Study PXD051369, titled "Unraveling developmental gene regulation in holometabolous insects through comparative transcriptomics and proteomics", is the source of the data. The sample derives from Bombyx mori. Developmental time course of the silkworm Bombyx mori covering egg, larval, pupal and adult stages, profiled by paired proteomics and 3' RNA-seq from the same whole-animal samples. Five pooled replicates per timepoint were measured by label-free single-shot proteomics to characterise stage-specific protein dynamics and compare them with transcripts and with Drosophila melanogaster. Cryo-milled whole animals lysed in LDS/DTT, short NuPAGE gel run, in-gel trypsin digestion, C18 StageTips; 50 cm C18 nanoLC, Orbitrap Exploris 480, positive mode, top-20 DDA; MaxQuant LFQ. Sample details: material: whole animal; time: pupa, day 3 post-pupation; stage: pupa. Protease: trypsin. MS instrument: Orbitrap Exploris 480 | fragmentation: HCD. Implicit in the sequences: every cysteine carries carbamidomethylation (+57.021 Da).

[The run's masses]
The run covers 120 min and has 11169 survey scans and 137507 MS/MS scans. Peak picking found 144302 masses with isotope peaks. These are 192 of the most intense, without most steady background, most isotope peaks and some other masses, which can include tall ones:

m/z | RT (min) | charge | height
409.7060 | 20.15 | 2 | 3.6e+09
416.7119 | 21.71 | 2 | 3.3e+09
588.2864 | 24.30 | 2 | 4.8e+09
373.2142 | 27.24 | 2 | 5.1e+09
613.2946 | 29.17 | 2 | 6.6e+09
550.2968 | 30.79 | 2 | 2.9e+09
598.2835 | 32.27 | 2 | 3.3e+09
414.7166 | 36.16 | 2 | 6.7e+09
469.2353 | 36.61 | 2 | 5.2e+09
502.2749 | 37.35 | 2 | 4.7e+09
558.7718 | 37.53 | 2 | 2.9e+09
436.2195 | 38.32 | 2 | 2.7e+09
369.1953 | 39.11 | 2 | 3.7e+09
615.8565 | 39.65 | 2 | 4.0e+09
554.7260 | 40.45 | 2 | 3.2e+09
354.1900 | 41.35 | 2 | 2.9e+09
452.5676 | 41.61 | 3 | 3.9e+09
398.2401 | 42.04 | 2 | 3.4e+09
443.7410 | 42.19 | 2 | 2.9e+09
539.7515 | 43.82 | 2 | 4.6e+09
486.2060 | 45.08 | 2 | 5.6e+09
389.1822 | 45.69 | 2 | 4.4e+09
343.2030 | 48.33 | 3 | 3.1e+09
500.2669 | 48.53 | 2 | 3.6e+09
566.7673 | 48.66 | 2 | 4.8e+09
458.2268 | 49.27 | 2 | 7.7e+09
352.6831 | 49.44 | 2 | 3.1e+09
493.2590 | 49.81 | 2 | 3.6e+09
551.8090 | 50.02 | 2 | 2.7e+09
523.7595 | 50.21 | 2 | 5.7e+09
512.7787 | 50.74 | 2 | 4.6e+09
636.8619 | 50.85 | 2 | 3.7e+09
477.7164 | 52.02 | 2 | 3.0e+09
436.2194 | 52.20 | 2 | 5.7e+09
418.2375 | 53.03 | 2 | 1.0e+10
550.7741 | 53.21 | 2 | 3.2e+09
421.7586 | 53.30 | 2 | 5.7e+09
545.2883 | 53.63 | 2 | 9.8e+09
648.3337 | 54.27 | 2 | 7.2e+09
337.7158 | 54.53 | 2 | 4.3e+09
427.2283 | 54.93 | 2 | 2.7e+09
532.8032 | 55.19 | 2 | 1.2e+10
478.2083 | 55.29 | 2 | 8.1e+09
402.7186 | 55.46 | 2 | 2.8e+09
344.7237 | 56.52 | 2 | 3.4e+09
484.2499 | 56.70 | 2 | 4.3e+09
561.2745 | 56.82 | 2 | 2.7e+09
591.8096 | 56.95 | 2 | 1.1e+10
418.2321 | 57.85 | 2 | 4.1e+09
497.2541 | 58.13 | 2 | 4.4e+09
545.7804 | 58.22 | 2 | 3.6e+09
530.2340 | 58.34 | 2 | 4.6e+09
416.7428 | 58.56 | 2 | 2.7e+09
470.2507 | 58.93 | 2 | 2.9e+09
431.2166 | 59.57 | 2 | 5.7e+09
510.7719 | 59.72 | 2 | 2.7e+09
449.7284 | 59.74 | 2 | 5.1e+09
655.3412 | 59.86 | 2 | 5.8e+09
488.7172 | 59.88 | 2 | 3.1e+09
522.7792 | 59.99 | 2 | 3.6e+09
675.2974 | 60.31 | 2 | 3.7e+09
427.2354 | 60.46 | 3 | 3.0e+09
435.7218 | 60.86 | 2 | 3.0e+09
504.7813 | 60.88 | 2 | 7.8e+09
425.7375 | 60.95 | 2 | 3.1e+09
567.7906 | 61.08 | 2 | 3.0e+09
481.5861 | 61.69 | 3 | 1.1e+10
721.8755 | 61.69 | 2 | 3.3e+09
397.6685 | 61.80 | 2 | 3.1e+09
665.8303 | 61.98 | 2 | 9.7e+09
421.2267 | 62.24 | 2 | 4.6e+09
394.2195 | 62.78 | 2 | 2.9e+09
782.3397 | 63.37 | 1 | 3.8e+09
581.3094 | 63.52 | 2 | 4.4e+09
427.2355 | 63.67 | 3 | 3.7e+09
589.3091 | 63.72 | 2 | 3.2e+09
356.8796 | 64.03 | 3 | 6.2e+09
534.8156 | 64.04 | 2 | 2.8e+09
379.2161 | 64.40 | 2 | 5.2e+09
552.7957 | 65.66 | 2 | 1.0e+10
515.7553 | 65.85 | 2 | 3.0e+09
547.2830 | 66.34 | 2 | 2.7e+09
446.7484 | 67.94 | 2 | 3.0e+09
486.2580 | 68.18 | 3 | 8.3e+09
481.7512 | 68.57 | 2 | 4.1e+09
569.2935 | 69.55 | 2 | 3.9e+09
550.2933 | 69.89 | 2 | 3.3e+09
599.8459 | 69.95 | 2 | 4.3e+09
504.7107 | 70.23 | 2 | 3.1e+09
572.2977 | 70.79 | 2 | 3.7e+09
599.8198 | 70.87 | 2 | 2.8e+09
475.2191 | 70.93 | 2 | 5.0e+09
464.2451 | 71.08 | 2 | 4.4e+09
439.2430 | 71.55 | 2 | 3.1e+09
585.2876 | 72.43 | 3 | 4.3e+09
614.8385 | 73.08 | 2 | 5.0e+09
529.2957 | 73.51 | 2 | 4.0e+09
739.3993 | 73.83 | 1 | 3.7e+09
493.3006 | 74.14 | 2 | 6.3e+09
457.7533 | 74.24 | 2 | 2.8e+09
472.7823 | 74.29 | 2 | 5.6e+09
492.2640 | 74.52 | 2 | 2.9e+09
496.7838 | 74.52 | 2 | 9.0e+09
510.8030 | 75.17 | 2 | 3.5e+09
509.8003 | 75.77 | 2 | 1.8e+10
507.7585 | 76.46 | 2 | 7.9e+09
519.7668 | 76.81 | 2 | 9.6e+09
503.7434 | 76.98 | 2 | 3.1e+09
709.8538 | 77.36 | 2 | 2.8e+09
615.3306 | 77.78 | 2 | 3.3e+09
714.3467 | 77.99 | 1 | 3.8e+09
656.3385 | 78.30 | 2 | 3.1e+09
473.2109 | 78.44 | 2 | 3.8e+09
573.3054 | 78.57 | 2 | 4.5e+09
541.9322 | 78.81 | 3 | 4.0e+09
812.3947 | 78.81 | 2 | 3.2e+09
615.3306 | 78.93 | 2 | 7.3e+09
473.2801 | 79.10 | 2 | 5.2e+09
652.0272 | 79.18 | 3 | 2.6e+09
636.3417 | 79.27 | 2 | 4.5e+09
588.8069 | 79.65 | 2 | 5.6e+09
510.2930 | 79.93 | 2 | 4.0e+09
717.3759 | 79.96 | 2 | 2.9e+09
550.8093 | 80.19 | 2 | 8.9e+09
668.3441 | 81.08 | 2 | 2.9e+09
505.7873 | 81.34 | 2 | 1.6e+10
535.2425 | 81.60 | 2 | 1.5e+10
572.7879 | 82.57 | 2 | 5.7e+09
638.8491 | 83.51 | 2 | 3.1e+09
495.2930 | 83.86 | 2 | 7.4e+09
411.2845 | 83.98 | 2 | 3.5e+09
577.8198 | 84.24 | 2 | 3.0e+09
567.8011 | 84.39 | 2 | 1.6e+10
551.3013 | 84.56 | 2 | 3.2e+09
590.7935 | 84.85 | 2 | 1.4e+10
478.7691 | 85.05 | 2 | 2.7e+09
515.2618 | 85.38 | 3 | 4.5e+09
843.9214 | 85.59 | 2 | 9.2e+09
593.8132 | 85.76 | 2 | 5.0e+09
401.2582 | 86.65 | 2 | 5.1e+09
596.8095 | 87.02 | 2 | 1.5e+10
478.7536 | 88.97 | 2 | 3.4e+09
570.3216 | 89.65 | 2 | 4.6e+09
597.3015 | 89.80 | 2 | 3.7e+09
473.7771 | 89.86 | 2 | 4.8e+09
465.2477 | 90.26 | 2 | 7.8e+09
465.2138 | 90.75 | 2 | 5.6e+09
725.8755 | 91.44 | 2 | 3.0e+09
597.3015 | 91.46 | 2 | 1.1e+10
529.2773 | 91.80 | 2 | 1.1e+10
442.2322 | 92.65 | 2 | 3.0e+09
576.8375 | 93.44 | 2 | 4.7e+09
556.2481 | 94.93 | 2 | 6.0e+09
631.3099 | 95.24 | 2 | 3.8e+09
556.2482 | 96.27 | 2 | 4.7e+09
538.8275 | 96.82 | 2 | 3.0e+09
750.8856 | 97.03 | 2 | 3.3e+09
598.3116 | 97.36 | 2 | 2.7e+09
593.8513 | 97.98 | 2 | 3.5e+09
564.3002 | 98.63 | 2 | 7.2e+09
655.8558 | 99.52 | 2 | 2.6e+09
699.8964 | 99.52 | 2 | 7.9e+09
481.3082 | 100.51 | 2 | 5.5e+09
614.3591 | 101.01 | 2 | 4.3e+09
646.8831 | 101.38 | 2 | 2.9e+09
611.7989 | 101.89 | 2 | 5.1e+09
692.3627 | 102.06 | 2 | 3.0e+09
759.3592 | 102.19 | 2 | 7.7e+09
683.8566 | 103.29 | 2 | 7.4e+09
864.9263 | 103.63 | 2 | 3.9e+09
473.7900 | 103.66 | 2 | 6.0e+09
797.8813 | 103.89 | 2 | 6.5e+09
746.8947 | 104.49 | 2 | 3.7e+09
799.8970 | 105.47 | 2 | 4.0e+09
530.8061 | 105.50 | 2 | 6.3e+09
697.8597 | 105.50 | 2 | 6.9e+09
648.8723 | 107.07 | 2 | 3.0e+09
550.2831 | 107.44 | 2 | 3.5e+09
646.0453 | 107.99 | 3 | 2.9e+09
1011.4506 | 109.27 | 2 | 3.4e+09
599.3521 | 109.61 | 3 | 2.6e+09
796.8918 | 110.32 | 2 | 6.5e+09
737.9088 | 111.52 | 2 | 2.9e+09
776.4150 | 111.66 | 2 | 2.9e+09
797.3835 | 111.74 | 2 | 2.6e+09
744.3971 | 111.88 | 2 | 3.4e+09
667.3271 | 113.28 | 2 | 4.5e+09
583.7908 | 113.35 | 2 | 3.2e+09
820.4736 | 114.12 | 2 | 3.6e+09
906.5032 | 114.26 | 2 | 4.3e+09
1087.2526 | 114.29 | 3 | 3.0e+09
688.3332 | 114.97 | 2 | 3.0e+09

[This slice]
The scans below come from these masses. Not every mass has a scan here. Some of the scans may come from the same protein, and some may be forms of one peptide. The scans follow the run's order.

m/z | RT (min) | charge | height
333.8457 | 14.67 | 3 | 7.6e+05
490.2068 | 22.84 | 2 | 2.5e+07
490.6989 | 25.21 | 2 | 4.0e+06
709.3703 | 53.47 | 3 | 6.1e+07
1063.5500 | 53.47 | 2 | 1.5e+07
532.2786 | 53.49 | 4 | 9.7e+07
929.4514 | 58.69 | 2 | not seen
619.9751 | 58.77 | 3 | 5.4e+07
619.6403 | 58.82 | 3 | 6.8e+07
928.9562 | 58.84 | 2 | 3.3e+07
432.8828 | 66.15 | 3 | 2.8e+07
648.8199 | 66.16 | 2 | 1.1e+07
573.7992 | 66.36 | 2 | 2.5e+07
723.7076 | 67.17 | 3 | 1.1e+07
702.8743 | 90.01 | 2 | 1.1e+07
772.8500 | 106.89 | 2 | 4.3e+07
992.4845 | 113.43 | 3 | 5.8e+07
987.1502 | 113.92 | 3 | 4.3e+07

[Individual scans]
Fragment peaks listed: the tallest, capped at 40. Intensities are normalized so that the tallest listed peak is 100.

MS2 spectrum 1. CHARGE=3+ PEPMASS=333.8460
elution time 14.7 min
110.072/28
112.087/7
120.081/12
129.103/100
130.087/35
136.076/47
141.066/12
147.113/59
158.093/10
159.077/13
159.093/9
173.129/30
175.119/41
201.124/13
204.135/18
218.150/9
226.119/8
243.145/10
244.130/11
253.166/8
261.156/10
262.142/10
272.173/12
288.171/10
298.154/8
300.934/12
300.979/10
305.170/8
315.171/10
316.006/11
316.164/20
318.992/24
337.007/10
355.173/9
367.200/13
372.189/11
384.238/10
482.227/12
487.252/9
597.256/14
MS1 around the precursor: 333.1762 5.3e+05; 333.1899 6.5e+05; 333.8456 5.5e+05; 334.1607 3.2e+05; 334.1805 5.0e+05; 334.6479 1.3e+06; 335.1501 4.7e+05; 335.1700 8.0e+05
Fragment ions: 147.113 [y(1)]; 261.156 [y(2)]; 487.252 [y(4)]; 244.130 [y(4)²⁺]; 384.238 [b(3)]; 129.103 [y(1)-H2O]; 130.087 [y(1)-NH3]; 243.145 [y(2)-H2O]; 372.189 [y(3)-H2O]; 253.166 [b(2)-NH3]; 112.087 [R-NH3 immonium]
Peptide candidates:
1. IRNEPENK - 80%
2. other - 20%

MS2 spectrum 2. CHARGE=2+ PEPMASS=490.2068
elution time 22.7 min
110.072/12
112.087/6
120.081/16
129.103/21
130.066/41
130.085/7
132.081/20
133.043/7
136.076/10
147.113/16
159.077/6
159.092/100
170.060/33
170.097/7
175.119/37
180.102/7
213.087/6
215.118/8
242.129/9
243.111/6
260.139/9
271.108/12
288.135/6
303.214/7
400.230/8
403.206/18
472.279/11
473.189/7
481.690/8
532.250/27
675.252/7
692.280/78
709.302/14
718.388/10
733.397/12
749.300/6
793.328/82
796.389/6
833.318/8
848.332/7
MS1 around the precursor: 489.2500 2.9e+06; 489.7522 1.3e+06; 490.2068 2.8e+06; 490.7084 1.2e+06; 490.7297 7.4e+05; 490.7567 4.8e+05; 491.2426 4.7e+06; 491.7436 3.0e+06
Fragment ions: 175.119 [y(1)]; 403.206 [y(3)]; 532.250 [y(4)]; 692.280 [y(5)]; 793.328 [y(6)]; 288.135 [b(2)]; 675.252 [y(5)-NH3]; 260.139 [a(2)]; 481.690 [prec-NH3²⁺]; 112.087 [R-NH3 immonium]; 133.043 [C(cam) immonium]; 159.092 [W immonium]
Peptide candidates:
1. WTCENNR - 99%

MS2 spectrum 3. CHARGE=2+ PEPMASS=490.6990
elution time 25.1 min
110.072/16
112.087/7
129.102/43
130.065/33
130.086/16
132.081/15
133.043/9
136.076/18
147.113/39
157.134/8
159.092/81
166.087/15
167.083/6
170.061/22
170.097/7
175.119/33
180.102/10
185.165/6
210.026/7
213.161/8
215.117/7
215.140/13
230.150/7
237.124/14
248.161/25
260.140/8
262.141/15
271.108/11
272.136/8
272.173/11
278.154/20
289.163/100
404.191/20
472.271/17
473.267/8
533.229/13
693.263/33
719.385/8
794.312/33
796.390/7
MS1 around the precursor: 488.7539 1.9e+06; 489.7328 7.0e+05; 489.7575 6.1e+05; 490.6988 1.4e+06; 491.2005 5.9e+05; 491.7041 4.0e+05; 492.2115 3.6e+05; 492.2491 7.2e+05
Against scan 2, the neutral mass is about 0.98 Da heavier. Recurring here: that scan's y(1). Shifted by that mass: that scan's y(3) to 404.191, y(4) to 533.229, y(5) to 693.263, y(6) to 794.312.
Fragment ions: 175.119 [y(1)]; 289.163 [y(2)]; 404.191 [y(3)]; 533.229 [y(4)]; 693.263 [y(5)]; 794.312 [y(6)]; 272.136 [y(2)-NH3]; 260.140 [a(2)]; 112.087 [R-NH3 immonium]; 133.043 [C(cam) immonium]; 159.092 [W immonium]
Peptide candidates:
1. WTCEN[Deamidated]NR - 99%

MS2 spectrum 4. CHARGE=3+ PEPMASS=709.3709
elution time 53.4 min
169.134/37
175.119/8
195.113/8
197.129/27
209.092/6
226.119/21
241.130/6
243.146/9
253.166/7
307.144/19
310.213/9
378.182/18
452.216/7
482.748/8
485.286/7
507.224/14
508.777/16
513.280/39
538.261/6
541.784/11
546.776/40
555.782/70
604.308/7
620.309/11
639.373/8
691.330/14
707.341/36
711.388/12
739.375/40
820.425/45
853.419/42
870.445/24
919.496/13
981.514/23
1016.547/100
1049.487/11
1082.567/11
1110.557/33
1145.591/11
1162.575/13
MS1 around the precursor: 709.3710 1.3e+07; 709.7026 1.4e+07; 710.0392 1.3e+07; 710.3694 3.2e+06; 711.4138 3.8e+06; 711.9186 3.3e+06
Fragment ions: 307.144 [y(2)]; 378.182 [y(3)]; 507.224 [y(4)]; 620.309 [y(5)]; 707.341 [y(6)]; 820.425 [y(7)]; 919.496 [y(8)]; 1016.547 [y(9)]; 508.777 [y(9)²⁺]; 1145.591 [y(10)]; 513.280 [b(4)]; 739.375 [b(6)]; 853.419 [b(7)]; 981.514 [b(8)]; 1110.557 [b(9)]; 555.782 [b(9)²⁺]; 604.308 [b(10)²⁺]; 253.166 [b(2)-NH3]; 482.748 [b(8)-NH3²⁺]; 546.776 [b(9)-H2O²⁺]; 485.286 [a(4)]; 1082.567 [a(9)]; 169.134 [PV-CO internal]; 197.129 [PV internal]; 243.146 [NK internal]; 310.213 [PVL internal]; 639.373 [PVLSLE internal]
Peptide candidates:
1. IRNEPENKEPVLSLEACK - 99%

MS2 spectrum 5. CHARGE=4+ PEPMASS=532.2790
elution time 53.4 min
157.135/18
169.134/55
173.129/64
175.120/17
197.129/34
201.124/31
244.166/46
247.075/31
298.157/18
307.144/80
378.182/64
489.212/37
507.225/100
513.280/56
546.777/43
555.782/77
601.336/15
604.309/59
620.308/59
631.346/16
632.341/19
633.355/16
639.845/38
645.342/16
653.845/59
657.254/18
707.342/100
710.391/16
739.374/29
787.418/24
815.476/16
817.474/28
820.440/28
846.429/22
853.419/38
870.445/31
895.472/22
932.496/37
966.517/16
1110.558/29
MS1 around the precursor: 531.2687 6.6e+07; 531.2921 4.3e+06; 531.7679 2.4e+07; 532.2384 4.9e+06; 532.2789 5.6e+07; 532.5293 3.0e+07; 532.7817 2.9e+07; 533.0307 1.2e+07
The same neutral mass as scan 4, in a different charge state and at about the same time. Recurring here: scan 4's b(9), b(9)²⁺, b(10)²⁺, y(2), y(3), y(4), y(5) and y(6).
Fragment ions: 307.144 [y(2)]; 378.182 [y(3)]; 507.225 [y(4)]; 620.308 [y(5)]; 707.342 [y(6)]; 513.280 [b(4)]; 739.374 [b(6)]; 853.419 [b(7)]; 1110.558 [b(9)]; 555.782 [b(9)²⁺]; 604.309 [b(10)²⁺]; 653.845 [b(11)²⁺]; 710.391 [b(12)²⁺]; 489.212 [y(4)-H2O]; 546.777 [b(9)-H2O²⁺]; 169.134 [PV-CO internal]; 173.129 [LS-CO internal]; 197.129 [PV internal]; 201.124 [LS internal]
Peptide candidates:
1. IRNEPENKEPVLSLEACK - 99%

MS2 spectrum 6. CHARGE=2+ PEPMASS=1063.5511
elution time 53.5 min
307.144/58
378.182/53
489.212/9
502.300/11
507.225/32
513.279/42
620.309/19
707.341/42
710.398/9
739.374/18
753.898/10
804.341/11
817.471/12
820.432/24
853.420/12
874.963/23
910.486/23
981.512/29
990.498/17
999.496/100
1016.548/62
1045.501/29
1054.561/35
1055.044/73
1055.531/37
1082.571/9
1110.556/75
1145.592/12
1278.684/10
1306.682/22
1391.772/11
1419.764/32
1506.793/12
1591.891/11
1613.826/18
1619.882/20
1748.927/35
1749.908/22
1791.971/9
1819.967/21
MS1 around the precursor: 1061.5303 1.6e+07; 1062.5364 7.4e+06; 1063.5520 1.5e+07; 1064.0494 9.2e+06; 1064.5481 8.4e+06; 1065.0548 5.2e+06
The same neutral mass as scan 5, in a different charge state and at about the same time. The peaks in common include scan 5's b(6), b(7), b(9), y(2), y(3), y(4), y(5) and y(6).
Fragment ions: 307.144 [y(2)]; 378.182 [y(3)]; 507.225 [y(4)]; 620.309 [y(5)]; 707.341 [y(6)]; 820.432 [y(7)]; 1016.548 [y(9)]; 1145.592 [y(10)]; 1613.826 [y(14)]; 513.279 [b(4)]; 739.374 [b(6)]; 853.420 [b(7)]; 981.512 [b(8)]; 1110.556 [b(9)]; 1306.682 [b(11)]; 1419.764 [b(12)]; 1506.793 [b(13)]; 753.898 [b(13)²⁺]; 1619.882 [b(14)]; 1748.927 [b(15)]; 874.963 [b(15)²⁺]; 1819.967 [b(16)]; 910.486 [b(16)²⁺]; 990.498 [b(17)²⁺]; 489.212 [y(4)-H2O]; 1278.684 [a(11)]; 1391.772 [a(12)]; 1591.891 [a(14)]; 1791.971 [a(16)]; 1055.044 [prec-NH3²⁺]
Peptide candidates:
1. IRNEPENKEPVLSLEACK - 99%

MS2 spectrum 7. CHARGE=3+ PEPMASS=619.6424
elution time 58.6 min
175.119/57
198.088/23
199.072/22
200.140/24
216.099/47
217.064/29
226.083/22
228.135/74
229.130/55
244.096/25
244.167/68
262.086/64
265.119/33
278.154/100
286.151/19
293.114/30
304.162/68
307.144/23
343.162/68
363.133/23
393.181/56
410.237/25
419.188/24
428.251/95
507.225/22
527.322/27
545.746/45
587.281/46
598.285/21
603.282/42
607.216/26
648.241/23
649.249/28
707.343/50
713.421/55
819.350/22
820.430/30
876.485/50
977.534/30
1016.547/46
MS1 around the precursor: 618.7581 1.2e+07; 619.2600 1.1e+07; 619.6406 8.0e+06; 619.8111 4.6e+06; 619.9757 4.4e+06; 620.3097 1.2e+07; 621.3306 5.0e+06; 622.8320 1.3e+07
Compared with scan 5, this peptide measures about 269.18 Da lighter. The peaks in common include scan 5's y(2), y(4) and y(6). Shifted by that mass: that scan's b(4) to 244.096 (b(2) here).
Fragment ions: 307.144 [y(2)]; 507.225 [y(4)]; 707.343 [y(6)]; 820.430 [y(7)]; 1016.547 [y(9)]; 244.096 [b(2)]; 603.282 [y(5)-NH3]; 226.083 [b(2)-H2O]; 216.099 [a(2)]
Peptide candidates:
1. NEPENKEPVLSLEACK - 90%

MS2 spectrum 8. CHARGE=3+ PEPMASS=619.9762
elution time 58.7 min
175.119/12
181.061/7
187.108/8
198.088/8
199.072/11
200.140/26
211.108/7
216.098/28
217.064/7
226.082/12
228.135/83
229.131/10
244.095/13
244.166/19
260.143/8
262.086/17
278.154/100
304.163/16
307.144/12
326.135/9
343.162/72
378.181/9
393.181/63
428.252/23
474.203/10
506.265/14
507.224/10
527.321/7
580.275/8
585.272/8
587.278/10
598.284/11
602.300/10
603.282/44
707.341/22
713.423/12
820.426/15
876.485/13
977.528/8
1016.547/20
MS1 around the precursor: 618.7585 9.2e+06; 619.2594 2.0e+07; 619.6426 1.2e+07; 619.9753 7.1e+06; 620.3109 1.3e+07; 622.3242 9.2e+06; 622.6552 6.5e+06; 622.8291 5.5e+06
Fragment ions: 307.144 [y(2)]; 378.181 [y(3)]; 507.224 [y(4)]; 707.341 [y(6)]; 820.426 [y(7)]; 1016.547 [y(9)]; 506.265 [y(13)³⁺]; 244.095 [b(2)]; 602.300 [y(5)-H2O]; 603.282 [y(5)-NH3]; 226.082 [b(2)-H2O]; 216.098 [a(2)]; 474.203 [LEAC internal]; 598.284 [PENKE internal]
Peptide candidates:
1. NEPENKEPVLSLEACK as its M+1 isotope - 90%

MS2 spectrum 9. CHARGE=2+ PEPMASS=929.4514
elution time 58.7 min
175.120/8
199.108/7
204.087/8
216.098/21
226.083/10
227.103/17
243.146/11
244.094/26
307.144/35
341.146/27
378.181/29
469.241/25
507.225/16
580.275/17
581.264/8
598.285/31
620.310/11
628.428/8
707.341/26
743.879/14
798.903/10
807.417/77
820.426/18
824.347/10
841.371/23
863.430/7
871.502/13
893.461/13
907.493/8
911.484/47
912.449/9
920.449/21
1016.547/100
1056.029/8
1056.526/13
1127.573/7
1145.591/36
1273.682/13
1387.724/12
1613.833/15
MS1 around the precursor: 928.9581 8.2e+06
Fragment ions: 307.144 [y(2)]; 378.181 [y(3)]; 507.225 [y(4)]; 620.310 [y(5)]; 707.341 [y(6)]; 820.426 [y(7)]; 1016.547 [y(9)]; 1145.591 [y(10)]; 1273.682 [y(11)]; 1387.724 [y(12)]; 1613.833 [y(14)]; 807.417 [y(14)²⁺]; 244.094 [b(2)]; 341.146 [b(3)]; 841.371 [b(7)]; 1127.573 [y(10)-H2O]; 798.903 [y(14)-NH3²⁺]; 863.430 [y(15)-NH3²⁺]; 226.083 [b(2)-H2O]; 824.347 [b(7)-NH3]; 216.098 [a(2)]; 920.449 [prec-NH3²⁺]; 199.108 [EP-CO internal]; 227.103 [EP internal]; 243.146 [NK internal]; 469.241 [PENK internal]; 598.285 [PENKE internal]
Peptide candidates:
1. NEPENKEPVLSLEACK as its M+1 isotope - 90%

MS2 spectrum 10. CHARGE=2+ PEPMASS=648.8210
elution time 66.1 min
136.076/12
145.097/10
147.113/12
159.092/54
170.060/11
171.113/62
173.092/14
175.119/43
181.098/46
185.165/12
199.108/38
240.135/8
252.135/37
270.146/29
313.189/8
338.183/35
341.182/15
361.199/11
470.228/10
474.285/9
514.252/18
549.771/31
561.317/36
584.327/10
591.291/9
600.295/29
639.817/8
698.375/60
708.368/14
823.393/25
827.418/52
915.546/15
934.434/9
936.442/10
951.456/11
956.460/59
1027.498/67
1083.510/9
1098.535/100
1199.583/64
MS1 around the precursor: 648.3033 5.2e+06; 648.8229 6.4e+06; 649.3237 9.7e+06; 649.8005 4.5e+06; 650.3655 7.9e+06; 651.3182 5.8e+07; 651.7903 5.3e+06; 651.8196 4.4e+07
Fragment ions: 175.119 [y(1)]; 361.199 [y(2)]; 474.285 [y(3)]; 561.317 [y(4)]; 698.375 [y(5)]; 827.418 [y(6)]; 956.460 [y(7)]; 1027.498 [y(8)]; 514.252 [y(8)²⁺]; 1098.535 [y(9)]; 549.771 [y(9)²⁺]; 1199.583 [y(10)]; 600.295 [y(10)²⁺]; 199.108 [b(2)]; 270.146 [b(3)]; 341.182 [b(4)]; 470.228 [b(5)]; 936.442 [b(9)]; 591.291 [y(10)-H2O²⁺]; 181.098 [b(2)-H2O]; 252.135 [b(3)-H2O]; 171.113 [a(2)]; 313.189 [a(4)]; 639.817 [prec-H2O²⁺]; 145.097 [TA-CO internal]; 173.092 [TA internal]; 338.183 [HSL internal]; 159.092 [W immonium]
Peptide candidates:
1. PTAAEEHSLWR - 99%

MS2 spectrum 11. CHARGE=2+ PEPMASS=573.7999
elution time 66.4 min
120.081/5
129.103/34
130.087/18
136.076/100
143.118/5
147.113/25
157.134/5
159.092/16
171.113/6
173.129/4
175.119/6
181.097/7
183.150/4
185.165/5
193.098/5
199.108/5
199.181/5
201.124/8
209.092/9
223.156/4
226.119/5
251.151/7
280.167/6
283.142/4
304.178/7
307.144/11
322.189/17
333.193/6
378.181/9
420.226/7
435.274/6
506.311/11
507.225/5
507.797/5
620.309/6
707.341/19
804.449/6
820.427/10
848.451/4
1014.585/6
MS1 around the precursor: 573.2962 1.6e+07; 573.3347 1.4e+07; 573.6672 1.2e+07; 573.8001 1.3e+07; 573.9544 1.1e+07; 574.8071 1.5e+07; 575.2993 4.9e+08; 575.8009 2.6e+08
Fragment ions: 147.113 [y(1)]; 307.144 [y(2)]; 378.181 [y(3)]; 507.225 [y(4)]; 620.309 [y(5)]; 707.341 [y(6)]; 820.427 [y(7)]; 129.103 [y(1)-H2O]; 130.087 [y(1)-NH3]; 209.092 [b(2)-H2O]; 199.108 [a(2)]
Peptide candidates:
1. EPVLSLEACK as its M+1 isotope - 99%

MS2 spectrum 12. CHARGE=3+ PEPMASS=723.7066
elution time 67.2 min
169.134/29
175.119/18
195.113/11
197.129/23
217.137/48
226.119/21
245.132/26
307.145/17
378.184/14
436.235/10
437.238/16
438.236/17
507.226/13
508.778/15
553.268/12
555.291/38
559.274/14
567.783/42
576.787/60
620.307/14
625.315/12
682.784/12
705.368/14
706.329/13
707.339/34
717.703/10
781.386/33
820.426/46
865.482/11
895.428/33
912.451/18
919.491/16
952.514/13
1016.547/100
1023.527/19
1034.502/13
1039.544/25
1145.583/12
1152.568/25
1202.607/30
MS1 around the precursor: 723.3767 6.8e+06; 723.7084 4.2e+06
Relative to scan 4, this peptide measures about 43.01 Da heavier. The peaks in common include that scan's y(4), y(5), y(6), y(7), y(8), y(9), y(9)²⁺ and y(10).
Fragment ions: 307.145 [y(2)]; 378.184 [y(3)]; 507.226 [y(4)]; 620.307 [y(5)]; 707.339 [y(6)]; 820.426 [y(7)]; 919.491 [y(8)]; 1016.547 [y(9)]; 508.778 [y(9)²⁺]; 1145.583 [y(10)]; 717.703 [prec-H2O³⁺]
Peptide candidates:
1. [Carbamyl]-IRNEPENKEPVLSLEACK - 60%
2. IRNEPENK[Carbamyl]EPVLSLEACK - 15%
3. other - 25%

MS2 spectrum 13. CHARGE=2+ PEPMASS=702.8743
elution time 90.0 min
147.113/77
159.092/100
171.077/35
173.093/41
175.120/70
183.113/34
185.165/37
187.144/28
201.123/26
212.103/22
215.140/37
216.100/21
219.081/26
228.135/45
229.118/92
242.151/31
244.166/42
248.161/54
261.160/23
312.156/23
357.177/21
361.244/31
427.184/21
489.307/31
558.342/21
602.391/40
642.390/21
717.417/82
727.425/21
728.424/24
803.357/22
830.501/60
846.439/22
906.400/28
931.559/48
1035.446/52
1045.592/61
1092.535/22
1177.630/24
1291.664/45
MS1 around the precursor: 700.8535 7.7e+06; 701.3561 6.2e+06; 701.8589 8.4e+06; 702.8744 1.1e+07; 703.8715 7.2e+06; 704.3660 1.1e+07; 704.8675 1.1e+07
Fragment ions: 147.113 [y(1)]; 248.161 [y(2)]; 361.244 [y(3)]; 489.307 [y(4)]; 602.391 [y(5)]; 717.417 [y(6)]; 830.501 [y(7)]; 931.559 [y(8)]; 1045.592 [y(9)]; 1291.664 [y(11)]; 229.118 [b(2)]; 803.357 [b(7)]; 201.123 [a(2)]; 187.144 [TI-CO internal]; 215.140 [TI internal]; 216.100 [NT internal]; 242.151 [IQ internal]; 357.177 [DIQ internal]
Peptide candidates:
1. IN[Deamidated]MNTIDIQITK - 95%

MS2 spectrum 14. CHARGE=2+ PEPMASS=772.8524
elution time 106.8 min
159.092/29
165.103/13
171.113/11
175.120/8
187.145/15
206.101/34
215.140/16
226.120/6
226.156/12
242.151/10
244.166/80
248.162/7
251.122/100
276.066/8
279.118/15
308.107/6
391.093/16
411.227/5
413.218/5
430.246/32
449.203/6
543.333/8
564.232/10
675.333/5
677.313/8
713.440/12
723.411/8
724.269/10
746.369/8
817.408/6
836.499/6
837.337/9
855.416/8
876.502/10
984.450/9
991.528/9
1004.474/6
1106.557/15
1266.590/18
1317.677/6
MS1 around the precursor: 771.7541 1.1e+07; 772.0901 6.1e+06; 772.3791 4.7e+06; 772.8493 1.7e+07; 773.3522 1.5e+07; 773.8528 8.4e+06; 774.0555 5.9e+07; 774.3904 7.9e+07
Fragment ions: 244.166 [y(2)]; 430.246 [y(3)]; 543.333 [y(4)]; 713.440 [y(6)]; 876.502 [y(7)]; 991.528 [y(8)]; 1106.557 [y(9)]; 1266.590 [y(10)]; 279.118 [b(2)]; 226.156 [y(2)-H2O]; 413.218 [y(3)-NH3]; 251.122 [a(2)]; 171.113 [GL internal]; 276.066 [CD internal]; 308.107 [FC internal]; 391.093 [CDD internal]; 449.203 [DYGL internal]; 159.092 [W immonium]
Peptide candidates:
1. MFCDDYGLLWPK - 99%

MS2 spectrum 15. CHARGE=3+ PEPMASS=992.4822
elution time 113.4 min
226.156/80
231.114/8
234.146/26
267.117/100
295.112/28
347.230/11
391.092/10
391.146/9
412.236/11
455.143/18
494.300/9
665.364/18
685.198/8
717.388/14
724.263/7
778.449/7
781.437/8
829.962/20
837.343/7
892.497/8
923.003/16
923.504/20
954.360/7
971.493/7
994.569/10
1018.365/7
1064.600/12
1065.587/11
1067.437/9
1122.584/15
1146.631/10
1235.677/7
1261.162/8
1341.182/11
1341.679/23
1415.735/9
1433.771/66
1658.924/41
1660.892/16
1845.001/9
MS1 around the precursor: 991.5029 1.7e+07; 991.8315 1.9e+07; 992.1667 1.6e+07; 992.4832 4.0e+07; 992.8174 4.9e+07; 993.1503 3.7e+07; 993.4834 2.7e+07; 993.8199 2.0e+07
Fragment ions: 234.146 [y(2)]; 347.230 [y(3)]; 494.300 [y(4)]; 665.364 [y(6)]; 778.449 [y(7)]; 892.497 [y(8)]; 1122.584 [y(10)]; 1235.677 [y(11)]; 1433.771 [y(13)]; 717.388 [y(13)²⁺]; 781.437 [y(14)²⁺]; 1658.924 [y(15)]; 829.962 [y(15)²⁺]; 1845.001 [y(16)]; 923.003 [y(16)²⁺]; 1064.600 [y(19)²⁺]; 1261.162 [y(22)²⁺]; 1341.182 [y(23)²⁺]; 295.112 [b(2)]; 455.143 [b(3)]; 685.198 [b(5)]; 1018.365 [b(8)]; 231.114 [b(2)-CH4SO]; 391.146 [b(3)-CH4SO]; 267.117 [a(2)]; 226.156 [PK internal]; 391.092 [CDD internal]; 412.236 [WPK internal]; 923.504 [y(16)²⁺ M+1]; 1341.679 [y(23)²⁺ M+1]
Peptide candidates:
1. M[Oxidation]FCDDYGLLWPKPTIETNLGNFLSK - 99%

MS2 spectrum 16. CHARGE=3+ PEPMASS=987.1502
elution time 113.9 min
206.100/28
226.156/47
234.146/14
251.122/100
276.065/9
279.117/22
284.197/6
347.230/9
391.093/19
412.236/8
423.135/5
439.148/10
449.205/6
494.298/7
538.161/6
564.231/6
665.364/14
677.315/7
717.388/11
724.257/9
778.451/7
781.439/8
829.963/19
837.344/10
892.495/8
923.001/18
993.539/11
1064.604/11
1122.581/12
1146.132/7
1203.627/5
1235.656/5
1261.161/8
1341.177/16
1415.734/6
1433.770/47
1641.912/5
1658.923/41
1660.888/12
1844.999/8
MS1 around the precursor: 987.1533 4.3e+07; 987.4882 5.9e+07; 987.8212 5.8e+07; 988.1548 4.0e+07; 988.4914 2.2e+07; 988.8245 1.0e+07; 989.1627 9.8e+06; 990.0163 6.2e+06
Compared with scan 15, this peptide measures about 16.00 Da lighter. The peaks in common include scan 15's y(14)²⁺, y(15), y(15)²⁺, y(16), y(16)²⁺, y(19)²⁺, y(22)²⁺ and y(23)²⁺. Moved by the same mass: scan 15's b(2) to 279.117, b(3) to 439.148.
Fragment ions: 234.146 [y(2)]; 347.230 [y(3)]; 494.298 [y(4)]; 665.364 [y(6)]; 778.451 [y(7)]; 892.495 [y(8)]; 993.539 [y(9)]; 1122.581 [y(10)]; 1235.656 [y(11)]; 1433.770 [y(13)]; 717.388 [y(13)²⁺]; 781.439 [y(14)²⁺]; 1658.923 [y(15)]; 829.963 [y(15)²⁺]; 1844.999 [y(16)]; 923.001 [y(16)²⁺]; 1064.604 [y(19)²⁺]; 1146.132 [y(20)²⁺]; 1261.161 [y(22)²⁺]; 1341.177 [y(23)²⁺]; 279.117 [b(2)]; 439.148 [b(3)]; 1641.912 [y(15)-NH3]; 251.122 [a(2)]; 226.156 [PK internal]; 276.065 [CD internal]; 284.197 [GLL internal]; 391.093 [CDD internal]; 412.236 [WPK internal]; 423.135 [FCD internal]; 449.205 [DYGL internal]; 538.161 [FCDD internal]
Peptide candidates:
1. MFCDDYGLLWPKPTIETNLGNFLSK - 99%

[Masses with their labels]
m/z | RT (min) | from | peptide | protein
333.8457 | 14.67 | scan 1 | IRNEPENK (uncertain) | Chitooligosaccharidolytic beta-N-acetylglucosaminidase (P49010), if the peptide is right
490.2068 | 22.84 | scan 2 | WTCENNR | Chitooligosaccharidolytic beta-N-acetylglucosaminidase (P49010)
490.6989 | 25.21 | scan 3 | WTCEN[Deamidated]NR | Chitooligosaccharidolytic beta-N-acetylglucosaminidase (P49010)
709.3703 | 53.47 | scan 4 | IRNEPENKEPVLSLEACK | Chitooligosaccharidolytic beta-N-acetylglucosaminidase (P49010)
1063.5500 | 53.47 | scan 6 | IRNEPENKEPVLSLEACK | Chitooligosaccharidolytic beta-N-acetylglucosaminidase (P49010)
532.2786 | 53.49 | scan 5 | IRNEPENKEPVLSLEACK | Chitooligosaccharidolytic beta-N-acetylglucosaminidase (P49010)
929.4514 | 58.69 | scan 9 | NEPENKEPVLSLEACK as its M+1 isotope | Chitooligosaccharidolytic beta-N-acetylglucosaminidase (P49010)
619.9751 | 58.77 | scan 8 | NEPENKEPVLSLEACK as its M+1 isotope | Chitooligosaccharidolytic beta-N-acetylglucosaminidase (P49010)
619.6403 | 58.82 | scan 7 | NEPENKEPVLSLEACK | Chitooligosaccharidolytic beta-N-acetylglucosaminidase (P49010)
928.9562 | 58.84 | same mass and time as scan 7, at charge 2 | NEPENKEPVLSLEACK | Chitooligosaccharidolytic beta-N-acetylglucosaminidase (P49010)
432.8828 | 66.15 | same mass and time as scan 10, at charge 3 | PTAAEEHSLWR | Chitooligosaccharidolytic beta-N-acetylglucosaminidase (P49010)
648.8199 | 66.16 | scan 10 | PTAAEEHSLWR | Chitooligosaccharidolytic beta-N-acetylglucosaminidase (P49010)
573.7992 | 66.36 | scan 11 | EPVLSLEACK as its M+1 isotope | Chitooligosaccharidolytic beta-N-acetylglucosaminidase (P49010)
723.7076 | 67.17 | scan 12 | [Carbamyl]-IRNEPENKEPVLSLEACK (uncertain) | Chitooligosaccharidolytic beta-N-acetylglucosaminidase (P49010), if the peptide is right
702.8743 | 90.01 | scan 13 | IN[Deamidated]MNTIDIQITK | Chitooligosaccharidolytic beta-N-acetylglucosaminidase (P49010)
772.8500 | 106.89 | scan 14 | MFCDDYGLLWPK | Chitooligosaccharidolytic beta-N-acetylglucosaminidase (P49010)
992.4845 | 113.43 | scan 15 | M[Oxidation]FCDDYGLLWPKPTIETNLGNFLSK | Chitooligosaccharidolytic beta-N-acetylglucosaminidase (P49010)
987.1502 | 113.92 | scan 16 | MFCDDYGLLWPKPTIETNLGNFLSK | Chitooligosaccharidolytic beta-N-acetylglucosaminidase (P49010)

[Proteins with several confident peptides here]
- Scans 2, 3, 4, 5, 6, 7, 8, 9, 10, 11, 13, 14, 15 and 16: 8 peptides of Chitooligosaccharidolytic beta-N-acetylglucosaminidase (P49010). These scans cover residues 20-37 and 41-95 of its 596 residues. Scans 1 and 12 may belong here too.